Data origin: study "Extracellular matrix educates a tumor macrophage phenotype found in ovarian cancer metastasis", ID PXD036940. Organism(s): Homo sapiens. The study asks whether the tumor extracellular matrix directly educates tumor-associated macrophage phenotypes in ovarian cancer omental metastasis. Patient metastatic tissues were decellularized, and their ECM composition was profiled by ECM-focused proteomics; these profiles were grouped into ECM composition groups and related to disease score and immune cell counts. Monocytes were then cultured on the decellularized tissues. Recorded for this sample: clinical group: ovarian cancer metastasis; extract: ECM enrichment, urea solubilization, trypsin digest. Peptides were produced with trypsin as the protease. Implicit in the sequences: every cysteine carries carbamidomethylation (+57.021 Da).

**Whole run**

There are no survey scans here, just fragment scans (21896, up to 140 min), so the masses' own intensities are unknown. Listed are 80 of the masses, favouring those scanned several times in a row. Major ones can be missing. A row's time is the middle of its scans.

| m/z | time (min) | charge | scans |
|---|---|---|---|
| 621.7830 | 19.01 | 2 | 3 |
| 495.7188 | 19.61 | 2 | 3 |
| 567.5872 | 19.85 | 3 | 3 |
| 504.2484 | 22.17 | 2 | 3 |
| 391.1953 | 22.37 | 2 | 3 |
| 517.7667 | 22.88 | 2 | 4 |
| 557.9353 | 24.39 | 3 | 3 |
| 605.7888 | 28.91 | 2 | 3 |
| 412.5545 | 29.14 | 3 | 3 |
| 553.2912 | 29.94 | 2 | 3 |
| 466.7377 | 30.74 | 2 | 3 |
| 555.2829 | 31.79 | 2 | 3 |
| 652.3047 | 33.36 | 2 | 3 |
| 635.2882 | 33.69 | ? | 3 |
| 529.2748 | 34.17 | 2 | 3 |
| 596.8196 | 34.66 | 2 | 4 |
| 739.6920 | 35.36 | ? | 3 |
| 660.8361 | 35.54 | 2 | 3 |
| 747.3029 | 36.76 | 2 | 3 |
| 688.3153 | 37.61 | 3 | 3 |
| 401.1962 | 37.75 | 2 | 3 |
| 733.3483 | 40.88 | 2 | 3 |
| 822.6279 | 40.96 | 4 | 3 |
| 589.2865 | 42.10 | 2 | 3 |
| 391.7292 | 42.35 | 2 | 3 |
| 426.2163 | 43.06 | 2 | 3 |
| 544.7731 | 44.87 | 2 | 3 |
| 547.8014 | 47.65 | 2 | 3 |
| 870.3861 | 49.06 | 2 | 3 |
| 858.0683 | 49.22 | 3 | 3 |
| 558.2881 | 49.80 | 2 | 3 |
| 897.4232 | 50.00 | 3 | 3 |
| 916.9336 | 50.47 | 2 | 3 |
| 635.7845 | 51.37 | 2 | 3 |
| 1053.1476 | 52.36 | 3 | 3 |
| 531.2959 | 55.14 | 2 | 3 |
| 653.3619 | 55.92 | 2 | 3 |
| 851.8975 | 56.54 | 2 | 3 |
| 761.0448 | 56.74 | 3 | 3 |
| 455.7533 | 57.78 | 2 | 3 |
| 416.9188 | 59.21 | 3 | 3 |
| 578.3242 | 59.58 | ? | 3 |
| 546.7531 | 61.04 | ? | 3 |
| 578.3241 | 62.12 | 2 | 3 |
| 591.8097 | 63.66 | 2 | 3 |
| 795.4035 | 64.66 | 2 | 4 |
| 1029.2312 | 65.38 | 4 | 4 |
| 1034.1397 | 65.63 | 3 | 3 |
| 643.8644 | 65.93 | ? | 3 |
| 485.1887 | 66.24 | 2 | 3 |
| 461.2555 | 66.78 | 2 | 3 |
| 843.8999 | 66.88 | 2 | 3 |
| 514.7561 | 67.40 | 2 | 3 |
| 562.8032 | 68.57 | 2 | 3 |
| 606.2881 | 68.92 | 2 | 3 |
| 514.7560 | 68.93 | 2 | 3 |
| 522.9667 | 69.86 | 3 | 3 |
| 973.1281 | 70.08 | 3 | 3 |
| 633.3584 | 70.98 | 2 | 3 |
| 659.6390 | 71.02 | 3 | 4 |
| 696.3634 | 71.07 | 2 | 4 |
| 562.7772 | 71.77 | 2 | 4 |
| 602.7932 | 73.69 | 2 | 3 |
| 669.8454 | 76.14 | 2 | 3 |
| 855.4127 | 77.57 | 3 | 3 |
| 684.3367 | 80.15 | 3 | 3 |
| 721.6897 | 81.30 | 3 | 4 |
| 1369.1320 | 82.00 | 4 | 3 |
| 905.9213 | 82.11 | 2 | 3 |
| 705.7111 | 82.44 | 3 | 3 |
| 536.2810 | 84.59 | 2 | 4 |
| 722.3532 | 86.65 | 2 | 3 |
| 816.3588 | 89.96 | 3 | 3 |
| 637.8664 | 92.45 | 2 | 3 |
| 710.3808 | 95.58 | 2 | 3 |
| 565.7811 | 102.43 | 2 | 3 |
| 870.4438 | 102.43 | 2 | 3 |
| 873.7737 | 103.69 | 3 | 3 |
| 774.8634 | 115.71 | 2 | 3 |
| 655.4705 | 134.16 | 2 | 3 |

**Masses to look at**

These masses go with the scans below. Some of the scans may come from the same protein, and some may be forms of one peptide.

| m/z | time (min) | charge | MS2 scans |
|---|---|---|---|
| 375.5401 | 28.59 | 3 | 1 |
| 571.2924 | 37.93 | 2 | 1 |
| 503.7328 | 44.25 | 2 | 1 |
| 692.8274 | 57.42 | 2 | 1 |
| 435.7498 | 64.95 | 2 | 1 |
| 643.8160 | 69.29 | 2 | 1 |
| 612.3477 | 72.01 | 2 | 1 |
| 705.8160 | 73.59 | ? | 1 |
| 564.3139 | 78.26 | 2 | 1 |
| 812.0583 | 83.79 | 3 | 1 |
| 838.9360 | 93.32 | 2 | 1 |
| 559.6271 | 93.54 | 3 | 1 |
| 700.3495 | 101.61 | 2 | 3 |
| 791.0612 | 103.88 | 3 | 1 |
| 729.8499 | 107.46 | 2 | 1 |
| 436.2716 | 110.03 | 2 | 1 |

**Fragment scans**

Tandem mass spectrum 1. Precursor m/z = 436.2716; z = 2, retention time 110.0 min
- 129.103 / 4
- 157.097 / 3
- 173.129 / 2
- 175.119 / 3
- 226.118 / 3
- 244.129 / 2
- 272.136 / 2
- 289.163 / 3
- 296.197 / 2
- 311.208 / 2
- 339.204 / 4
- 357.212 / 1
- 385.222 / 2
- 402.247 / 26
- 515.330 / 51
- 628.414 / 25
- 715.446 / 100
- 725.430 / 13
Shortlist:
  (+43.01)-LSLILNR 0.90
Protein: Albumin (ALB, P02769, Bos taurus) (or a close relative), a common contaminant
Interpreted peaks:
y6+	715.45
y4+	515.33
y3+	402.25
y5+	628.41
a1+	129.10
b3-H2O+	339.20
y2+	289.16
b1+	157.10
b2-H2O+	226.12
y1+	175.12
y3-NH3+	385.22
b2+	244.13
y2-NH3+	272.14
b3+	357.21

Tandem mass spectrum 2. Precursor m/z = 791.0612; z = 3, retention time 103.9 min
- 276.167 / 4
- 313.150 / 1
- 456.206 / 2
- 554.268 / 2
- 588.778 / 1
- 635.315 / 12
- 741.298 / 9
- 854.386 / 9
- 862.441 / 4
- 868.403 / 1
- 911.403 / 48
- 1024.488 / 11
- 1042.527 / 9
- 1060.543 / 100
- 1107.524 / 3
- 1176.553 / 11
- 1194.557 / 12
Shortlist:
  (+43.01)-VVHCSDLGLTSVPTNIPFDTR 0.35
  something else 0.65
Protein: Asporin (ASPN, Q9BXN1), if the peptide is right
Interpreted peaks:
y9+	1060.54
b8+	911.40
b11-H2O+	1194.56
y5+	635.32
b9+	1024.49
b7+	854.39
b6+	741.30
y9-H2O+	1042.53
y2+	276.17
y7+	862.44
b10-H2O+	1107.52
b8++	456.21
b10-H2O++	554.27
internal-PTN	313.15

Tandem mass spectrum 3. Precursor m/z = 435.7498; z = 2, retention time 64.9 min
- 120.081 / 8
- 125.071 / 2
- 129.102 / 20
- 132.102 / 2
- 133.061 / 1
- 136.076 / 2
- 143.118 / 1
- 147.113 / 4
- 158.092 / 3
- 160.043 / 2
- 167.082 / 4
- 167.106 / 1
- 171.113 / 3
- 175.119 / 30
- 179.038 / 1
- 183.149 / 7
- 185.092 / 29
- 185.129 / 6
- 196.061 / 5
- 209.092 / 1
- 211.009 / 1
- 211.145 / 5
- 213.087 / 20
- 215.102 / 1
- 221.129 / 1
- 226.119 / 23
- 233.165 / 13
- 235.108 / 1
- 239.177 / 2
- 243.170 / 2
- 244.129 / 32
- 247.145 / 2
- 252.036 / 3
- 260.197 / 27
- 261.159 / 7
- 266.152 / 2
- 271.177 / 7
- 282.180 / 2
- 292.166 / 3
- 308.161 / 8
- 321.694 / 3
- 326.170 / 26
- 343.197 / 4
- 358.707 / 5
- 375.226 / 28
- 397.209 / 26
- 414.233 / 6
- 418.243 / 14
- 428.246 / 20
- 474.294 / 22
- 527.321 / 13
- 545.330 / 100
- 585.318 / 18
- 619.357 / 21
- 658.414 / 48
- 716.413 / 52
Shortlist:
  DPLAVDKI 0.99
Protein: Protein S100-A10 (S100A10, P60903)
Interpreted peaks:
y5+	545.33
y6+	658.41
internal-DK	244.13
a2+	185.09
y3+	375.23
y2+	260.20
b3+	326.17
b4+	397.21
y4+	474.29
b2+	213.09
y5-H2O+	527.32
b3-H2O+	308.16
internal-PL-CO	183.15
internal-AVDK	414.23
internal-LA	185.13
internal-PL	211.15
internal-VDK	343.20
internal-AV	171.11
y2-NH3+	243.17
y1+	132.10
internal-PLA	282.18
internal-AV-CO	143.12
internal-VD	215.10

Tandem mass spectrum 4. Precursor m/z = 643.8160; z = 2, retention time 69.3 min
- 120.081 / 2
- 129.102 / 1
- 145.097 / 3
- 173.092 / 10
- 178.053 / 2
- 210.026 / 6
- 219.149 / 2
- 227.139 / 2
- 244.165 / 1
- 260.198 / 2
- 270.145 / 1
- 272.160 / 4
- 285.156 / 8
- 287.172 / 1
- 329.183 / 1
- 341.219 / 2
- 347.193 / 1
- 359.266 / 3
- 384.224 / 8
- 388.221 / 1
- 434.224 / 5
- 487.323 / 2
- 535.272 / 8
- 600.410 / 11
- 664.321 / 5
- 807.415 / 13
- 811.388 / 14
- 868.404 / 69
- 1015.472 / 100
Shortlist:
  TAVFGFETSEAK 0.99
Protein: Major vault protein (MVP, Q14764)
Interpreted peaks:
y9+	1015.47
y8+	868.40
y7+	811.39
b2+	173.09
y5+	535.27
y4+	434.22
y6+	664.32
b3+	272.16
a2+	145.10
immonium F	120.08
a3+	244.17
y3+	347.19
y3-H2O+	329.18
y1-H2O+	129.10

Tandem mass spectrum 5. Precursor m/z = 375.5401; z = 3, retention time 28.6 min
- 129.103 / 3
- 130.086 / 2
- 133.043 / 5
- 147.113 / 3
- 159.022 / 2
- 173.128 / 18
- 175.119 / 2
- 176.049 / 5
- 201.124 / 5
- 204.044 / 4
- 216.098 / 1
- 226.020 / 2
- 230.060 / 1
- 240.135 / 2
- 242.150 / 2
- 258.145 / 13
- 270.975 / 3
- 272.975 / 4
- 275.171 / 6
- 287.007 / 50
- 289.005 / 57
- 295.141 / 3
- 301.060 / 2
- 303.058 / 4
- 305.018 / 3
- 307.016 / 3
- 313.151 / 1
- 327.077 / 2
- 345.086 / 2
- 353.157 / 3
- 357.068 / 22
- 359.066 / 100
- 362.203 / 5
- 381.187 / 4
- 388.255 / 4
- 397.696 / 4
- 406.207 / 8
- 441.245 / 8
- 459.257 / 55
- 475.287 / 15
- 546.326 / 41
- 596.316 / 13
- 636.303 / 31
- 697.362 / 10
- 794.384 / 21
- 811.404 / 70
Shortlist:
  LSINTHPSQK 0.99
Protein: Complement C3 (C3, P01024)
Interpreted peaks:
y7+	811.40
y4+	459.26
y7-NH3+	794.38
a2+	173.13
y2-NH3+	258.15
y5+	596.32
y6+	697.36
y4-H2O+	441.25
y7++	406.21
y2+	275.17
b2+	201.12
y3+	362.20
y7-NH3++	397.70
y1-H2O+	129.10
y1+	147.11
internal-PSQ-H2O	295.14
internal-NTH	353.16
y1-NH3+	130.09
internal-PSQ	313.15

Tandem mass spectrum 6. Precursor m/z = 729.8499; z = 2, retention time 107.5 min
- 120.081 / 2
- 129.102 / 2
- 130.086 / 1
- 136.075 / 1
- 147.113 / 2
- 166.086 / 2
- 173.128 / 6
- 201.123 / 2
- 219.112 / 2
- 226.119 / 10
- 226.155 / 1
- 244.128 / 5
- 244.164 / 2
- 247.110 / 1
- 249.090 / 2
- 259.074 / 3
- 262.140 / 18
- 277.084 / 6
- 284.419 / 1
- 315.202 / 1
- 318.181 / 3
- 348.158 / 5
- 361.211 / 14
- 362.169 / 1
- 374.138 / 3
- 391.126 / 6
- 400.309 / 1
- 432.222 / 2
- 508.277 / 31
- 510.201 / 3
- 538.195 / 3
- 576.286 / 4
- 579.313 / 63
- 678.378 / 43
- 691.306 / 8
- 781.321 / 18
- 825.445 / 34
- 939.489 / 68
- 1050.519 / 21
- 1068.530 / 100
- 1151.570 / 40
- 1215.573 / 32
Shortlist:
  (+43.01)-TVM(+15.99)ENFVAFVDK 0.80
  something else 0.20
Protein: Albumin (ALB, P02769, Bos taurus), a common contaminant, if the peptide is right
Interpreted peaks:
y9+	1068.53
y8+	939.49
y5+	579.31
y6+	678.38
y10-CH4SO+	1151.57
y7+	825.45
y10+	1215.57
y4+	508.28
y9-H2O+	1050.52
b6+	781.32
y2+	262.14
y3+	361.21
b2-H2O+	226.12
internal-M(+15.99)E	277.08
internal-M(+15.99)EN	391.13
b2+	244.13
internal-M(+15.99)E-H2O	259.07
internal-FVA	318.18
internal-M(+15.99)ENF	538.20
immonium F	120.08
internal-NFVA	432.22
y1+	147.11
y1-H2O+	129.10
internal-AF	219.11
internal-M(+15.99)E-CO	249.09
y1-NH3+	130.09
internal-VM(+15.99)	247.11
internal-FVD	362.17

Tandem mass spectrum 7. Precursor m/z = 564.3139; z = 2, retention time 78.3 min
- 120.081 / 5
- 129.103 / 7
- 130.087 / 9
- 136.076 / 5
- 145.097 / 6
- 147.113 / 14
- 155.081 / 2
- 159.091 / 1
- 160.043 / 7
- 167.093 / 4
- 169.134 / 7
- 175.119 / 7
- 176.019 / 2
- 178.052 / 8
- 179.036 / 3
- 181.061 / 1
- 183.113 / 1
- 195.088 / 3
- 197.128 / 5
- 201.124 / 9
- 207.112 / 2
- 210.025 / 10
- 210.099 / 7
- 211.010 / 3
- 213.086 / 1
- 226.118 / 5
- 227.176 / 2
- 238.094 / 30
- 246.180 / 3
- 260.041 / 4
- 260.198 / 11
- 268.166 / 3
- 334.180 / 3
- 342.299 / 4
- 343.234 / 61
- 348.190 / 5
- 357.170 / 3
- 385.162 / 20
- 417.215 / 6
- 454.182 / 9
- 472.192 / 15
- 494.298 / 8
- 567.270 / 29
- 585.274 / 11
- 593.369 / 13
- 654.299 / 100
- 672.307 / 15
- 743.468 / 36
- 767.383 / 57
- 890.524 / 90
Shortlist:
  (+43.01)-GHFSISIPVK 0.90
Protein: Alpha-2-macroglobulin (A2M, P01023)
Interpreted peaks:
b6-H2O+	654.30
y8+	890.52
y3+	343.23
b7-H2O+	767.38
y7+	743.47
b2+	238.09
b5-H2O+	567.27
b3+	385.16
b4+	472.19
b6+	672.31
y1+	147.11
b5+	585.27
internal-SI	201.12
y1-NH3+	130.09
b4-H2O+	454.18
internal-PV-CO	169.13
y1-H2O+	129.10
a2+	210.10
internal-PV	197.13
internal-FSI	348.19
immonium F	120.08
a3+	357.17
y2+	246.18
internal-SI-H2O	183.11

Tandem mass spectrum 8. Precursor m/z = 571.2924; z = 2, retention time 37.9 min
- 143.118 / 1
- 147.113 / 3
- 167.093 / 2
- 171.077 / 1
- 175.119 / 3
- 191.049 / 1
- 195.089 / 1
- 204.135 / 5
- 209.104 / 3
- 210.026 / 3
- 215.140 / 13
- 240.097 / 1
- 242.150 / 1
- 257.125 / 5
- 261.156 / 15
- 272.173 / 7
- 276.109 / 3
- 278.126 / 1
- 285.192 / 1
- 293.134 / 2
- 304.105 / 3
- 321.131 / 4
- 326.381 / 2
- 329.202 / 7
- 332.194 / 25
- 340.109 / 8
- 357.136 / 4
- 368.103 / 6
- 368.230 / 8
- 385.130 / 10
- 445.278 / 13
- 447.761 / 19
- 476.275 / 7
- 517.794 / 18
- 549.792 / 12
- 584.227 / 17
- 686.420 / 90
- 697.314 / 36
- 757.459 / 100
Shortlist:
  (+43.01)-M(+15.99)GHAGAIIAGGK 0.90
Protein: Succinate--CoA ligase [ADP/GDP-forming] subunit alpha, mitochondrial (SUCLG1, P53597)
Interpreted peaks:
y9+	757.46
y8+	686.42
b7+	697.31
y4+	332.19
y10++	447.76
b6+	584.23
y3+	261.16
y5+	445.28
b3+	385.13
y11++	476.28
y2+	204.14
a3+	357.14
b3-CH4SO+	321.13
y1+	147.11
internal-HA	209.10
internal-GH-CO	167.09
internal-GH	195.09
internal-GAI	242.15
b1+	191.05

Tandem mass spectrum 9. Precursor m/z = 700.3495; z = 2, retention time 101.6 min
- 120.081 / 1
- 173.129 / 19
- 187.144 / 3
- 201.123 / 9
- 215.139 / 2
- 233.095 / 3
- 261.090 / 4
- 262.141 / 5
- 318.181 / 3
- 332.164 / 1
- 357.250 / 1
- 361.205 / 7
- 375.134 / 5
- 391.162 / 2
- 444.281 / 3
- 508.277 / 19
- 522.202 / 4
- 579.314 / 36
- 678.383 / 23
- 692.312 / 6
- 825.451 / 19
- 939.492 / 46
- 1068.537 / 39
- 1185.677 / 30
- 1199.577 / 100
Shortlist:
  TVMENFVAFVDK 0.99
Protein: Albumin (ALB, P02769, Bos taurus), a common contaminant
Interpreted peaks:
y10+	1199.58
y8+	939.49
y9+	1068.54
y5+	579.31
y6+	678.38
y7+	825.45
a2+	173.13
y4+	508.28
b2+	201.12
y3+	361.21
y2+	262.14
internal-MEN	375.13
internal-MENF	522.20
internal-ME	261.09
internal-FVA	318.18
internal-ME-CO	233.10
internal-ENF	391.16
immonium F	120.08
b3+	332.16

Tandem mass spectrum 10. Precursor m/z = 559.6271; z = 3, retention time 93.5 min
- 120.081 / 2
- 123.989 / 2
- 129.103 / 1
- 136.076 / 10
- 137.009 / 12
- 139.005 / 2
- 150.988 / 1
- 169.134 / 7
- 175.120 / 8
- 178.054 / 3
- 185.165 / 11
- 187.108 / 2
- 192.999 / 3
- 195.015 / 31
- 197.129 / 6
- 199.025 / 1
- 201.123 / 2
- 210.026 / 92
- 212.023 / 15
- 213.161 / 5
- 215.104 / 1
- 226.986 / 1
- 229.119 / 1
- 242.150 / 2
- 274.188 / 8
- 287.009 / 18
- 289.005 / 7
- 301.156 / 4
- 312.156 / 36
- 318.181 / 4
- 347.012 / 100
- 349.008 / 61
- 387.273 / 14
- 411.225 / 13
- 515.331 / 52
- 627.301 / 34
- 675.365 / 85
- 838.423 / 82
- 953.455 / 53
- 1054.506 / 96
Shortlist:
  VLPVN(+0.98)VTDYCQLVR 0.90
Protein: Fibrillin-1 (FBN1, P35555)
Interpreted peaks:
y8+	1054.51
y5+	675.37
y6+	838.42
y7+	953.46
y4+	515.33
internal-PVN(+0.98)	312.16
internal-PVN(+0.98)VTD	627.30
y3+	387.27
internal-PVN(+0.98)V	411.23
a2+	185.17
immonium Y	136.08
y2+	274.19
y1+	175.12
internal-PV-CO	169.13
internal-PV	197.13
b2+	213.16
internal-QL	242.15
internal-VN(+0.98)-CO	187.11
internal-VT	201.12
internal-VN(+0.98)	215.10

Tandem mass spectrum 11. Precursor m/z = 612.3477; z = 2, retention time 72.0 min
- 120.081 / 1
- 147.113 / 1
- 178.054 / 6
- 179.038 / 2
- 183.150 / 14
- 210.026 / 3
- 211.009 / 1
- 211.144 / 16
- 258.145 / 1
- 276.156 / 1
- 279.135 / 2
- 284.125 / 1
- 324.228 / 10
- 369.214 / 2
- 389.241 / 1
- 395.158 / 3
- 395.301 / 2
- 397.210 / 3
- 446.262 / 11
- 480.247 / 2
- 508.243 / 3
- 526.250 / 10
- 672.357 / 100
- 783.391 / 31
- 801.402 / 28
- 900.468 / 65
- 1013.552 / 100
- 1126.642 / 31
Shortlist:
  PLLVEPEGLEK 0.99
Protein: Alpha-2-macroglobulin (A2M, P01023)
Interpreted peaks:
y9+	1013.55
y6+	672.36
y8+	900.47
y7-H2O+	783.39
y10+	1126.64
y7+	801.40
b2+	211.14
a2+	183.15
y4+	446.26
b3+	324.23
internal-PEGLE	526.25
internal-PEGL	397.21
y3+	389.24
y2-H2O+	258.15
internal-PEG	284.13
y1+	147.11
y2+	276.16

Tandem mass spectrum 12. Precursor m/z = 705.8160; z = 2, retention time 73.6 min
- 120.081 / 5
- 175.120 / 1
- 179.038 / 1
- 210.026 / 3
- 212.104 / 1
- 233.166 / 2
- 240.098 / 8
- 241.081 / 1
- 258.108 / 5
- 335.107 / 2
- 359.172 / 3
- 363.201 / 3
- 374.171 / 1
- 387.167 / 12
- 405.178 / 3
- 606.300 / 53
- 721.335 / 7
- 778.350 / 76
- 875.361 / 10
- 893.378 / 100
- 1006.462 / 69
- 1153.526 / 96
Shortlist:
  EQFLDGDGWTSR 0.99
Protein: Calreticulin (CALR, P27797)
Interpreted peaks:
y8+	893.38
y10+	1153.53
y7+	778.35
y9+	1006.46
y5+	606.30
b3-H2O+	387.17
y8-H2O+	875.36
b2-H2O+	240.10
y6+	721.34
b2+	258.11
immonium F	120.08
y3+	363.20
b3+	405.18
y1+	175.12
b2-NH3+	241.08

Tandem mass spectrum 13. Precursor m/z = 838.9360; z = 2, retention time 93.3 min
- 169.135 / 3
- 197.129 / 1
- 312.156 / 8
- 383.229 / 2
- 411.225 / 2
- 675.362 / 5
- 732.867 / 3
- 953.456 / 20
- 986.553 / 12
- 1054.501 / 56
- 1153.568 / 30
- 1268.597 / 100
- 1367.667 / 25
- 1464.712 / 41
Same neutral mass as scan 10, in a different charge state and at about the same time. Shared peaks include that scan's y5+, y7+ and y8+.
Shortlist:
  VLPVN(+0.98)VTDYCQLVR 0.99
Protein: Fibrillin-1 (FBN1, P35555)
Interpreted peaks:
y10+	1268.60
y8+	1054.50
y12+	1464.71
y9+	1153.57
y11+	1367.67
y7+	953.46
internal-PVN(+0.98)	312.16
y5+	675.36
y12++	732.87
internal-PV-CO	169.14
internal-PVN(+0.98)V	411.23
internal-PV	197.13

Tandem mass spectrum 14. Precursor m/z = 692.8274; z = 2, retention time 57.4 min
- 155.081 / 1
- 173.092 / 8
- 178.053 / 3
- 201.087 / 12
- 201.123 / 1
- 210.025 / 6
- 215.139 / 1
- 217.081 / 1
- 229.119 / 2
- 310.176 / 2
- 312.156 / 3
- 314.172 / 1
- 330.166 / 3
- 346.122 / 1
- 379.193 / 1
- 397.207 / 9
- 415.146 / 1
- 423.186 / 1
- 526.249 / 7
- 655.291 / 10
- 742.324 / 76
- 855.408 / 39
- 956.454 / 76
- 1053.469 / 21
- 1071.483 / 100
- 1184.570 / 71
Shortlist:
  AELDTLSEESYK 0.99
Protein: 14-3-3 protein zeta/delta (YWHAZ, P63104) (or a close relative)
Interpreted peaks:
y9+	1071.48
y6+	742.32
y8+	956.45
y10+	1184.57
y7+	855.41
y9-H2O+	1053.47
b2+	201.09
y5+	655.29
y3+	397.21
a2+	173.09
y4+	526.25
internal-LDT	330.17
internal-LDT-H2O	312.16
y2+	310.18
internal-LD	229.12
internal-DT	217.08
internal-SEE	346.12
b3+	314.17
y3-H2O+	379.19
internal-LS	201.12
internal-TL	215.14

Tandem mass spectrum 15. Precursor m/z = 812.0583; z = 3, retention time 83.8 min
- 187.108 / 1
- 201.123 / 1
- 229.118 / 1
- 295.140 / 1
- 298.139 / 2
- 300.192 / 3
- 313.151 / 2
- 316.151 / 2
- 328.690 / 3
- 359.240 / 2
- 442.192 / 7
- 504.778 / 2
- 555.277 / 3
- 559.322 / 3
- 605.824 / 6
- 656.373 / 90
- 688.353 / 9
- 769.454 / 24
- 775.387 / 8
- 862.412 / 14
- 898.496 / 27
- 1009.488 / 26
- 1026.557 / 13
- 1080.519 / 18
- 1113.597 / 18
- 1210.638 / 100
Shortlist:
  VESVSSEETFEPSQELPAEALR 0.90
Protein: Glycogenin-2 (GYG2, O15488)
Interpreted peaks:
y11+	1210.64
y6+	656.37
y8+	898.50
y7+	769.45
y10+	1113.60
y9+	1026.56
internal-EPSQ	442.19
y11++	605.82
y6++	328.69
y5+	559.32
internal-PSQEL	555.28
b3-H2O+	298.14
y3+	359.24
y9-H2O++	504.78
internal-PSQ	313.15
b3+	316.15
b2+	229.12
a2+	201.12
internal-PSQ-H2O	295.14
internal-SV	187.11

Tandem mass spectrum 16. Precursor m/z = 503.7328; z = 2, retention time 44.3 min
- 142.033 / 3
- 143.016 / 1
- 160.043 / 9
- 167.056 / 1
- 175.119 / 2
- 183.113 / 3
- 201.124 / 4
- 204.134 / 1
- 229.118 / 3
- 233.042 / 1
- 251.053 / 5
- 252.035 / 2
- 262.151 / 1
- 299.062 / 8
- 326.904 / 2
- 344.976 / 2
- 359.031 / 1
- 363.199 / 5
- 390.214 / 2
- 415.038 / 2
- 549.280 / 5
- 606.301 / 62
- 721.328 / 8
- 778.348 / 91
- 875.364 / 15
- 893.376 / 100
Relative to scan 12, this peptide measures about 404.17 Da lighter. The peaks in common include scan 12's y1+, y3+, y5+, y6+, y7+ and y8+.
Shortlist:
  LDGDGWTSR 0.99
Protein: Calreticulin (CALR, P27797)
Interpreted peaks:
y8+	893.38
y7+	778.35
y5+	606.30
y8-H2O+	875.36
y6+	721.33
y4+	549.28
y3+	363.20
a2+	201.12
b2+	229.12
y1+	175.12
y2+	262.15

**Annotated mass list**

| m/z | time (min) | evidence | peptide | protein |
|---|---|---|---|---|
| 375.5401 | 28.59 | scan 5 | LSINTHPSQK | C3 |
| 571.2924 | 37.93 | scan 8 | (+43.01)-M(+15.99)GHAGAIIAGGK | SUCLG1 |
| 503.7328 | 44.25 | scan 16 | LDGDGWTSR | CALR |
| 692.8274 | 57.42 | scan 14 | AELDTLSEESYK | YWHAZ (or a close relative) |
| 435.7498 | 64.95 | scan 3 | DPLAVDKI | S100A10 |
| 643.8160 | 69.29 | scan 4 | TAVFGFETSEAK | MVP |
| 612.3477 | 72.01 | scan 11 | PLLVEPEGLEK | A2M |
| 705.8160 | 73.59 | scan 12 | EQFLDGDGWTSR | CALR |
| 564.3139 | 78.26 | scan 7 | (+43.01)-GHFSISIPVK | A2M |
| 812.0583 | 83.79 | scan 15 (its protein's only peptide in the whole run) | VESVSSEETFEPSQELPAEALR | GYG2 (rests on one peptide) |
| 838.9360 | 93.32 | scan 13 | VLPVN(+0.98)VTDYCQLVR | FBN1 |
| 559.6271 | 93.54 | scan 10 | VLPVN(+0.98)VTDYCQLVR | FBN1 |
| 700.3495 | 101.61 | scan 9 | TVMENFVAFVDK | ALB of Bos taurus, a contaminant |
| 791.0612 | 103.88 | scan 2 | (+43.01)-VVHCSDLGLTSVPTNIPFDTR (only a guess) | ASPN, if the peptide is right |
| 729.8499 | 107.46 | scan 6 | (+43.01)-TVM(+15.99)ENFVAFVDK (uncertain) | ALB of Bos taurus, a contaminant, if the peptide is right |
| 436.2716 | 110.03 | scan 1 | (+43.01)-LSLILNR | ALB of Bos taurus (or a close relative), a contaminant |

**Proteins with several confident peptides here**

- Scans 1 and 9: 2 peptides of Albumin (ALB, P02769, Bos taurus), a common contaminant. These scans cover residues 476-482 and 569-580 of its 607 residues. 1 of the peptides could also come from a close relative. Scan 6 may belong here too.
- Scans 7 and 11: 2 peptides of Alpha-2-macroglobulin (A2M, P01023). These scans cover residues 522-531 and 902-912 of its 1474 residues.
- Scans 12 and 16: 2 peptides of Calreticulin (CALR, P27797). These scans cover residues 25-36 of its 417 residues.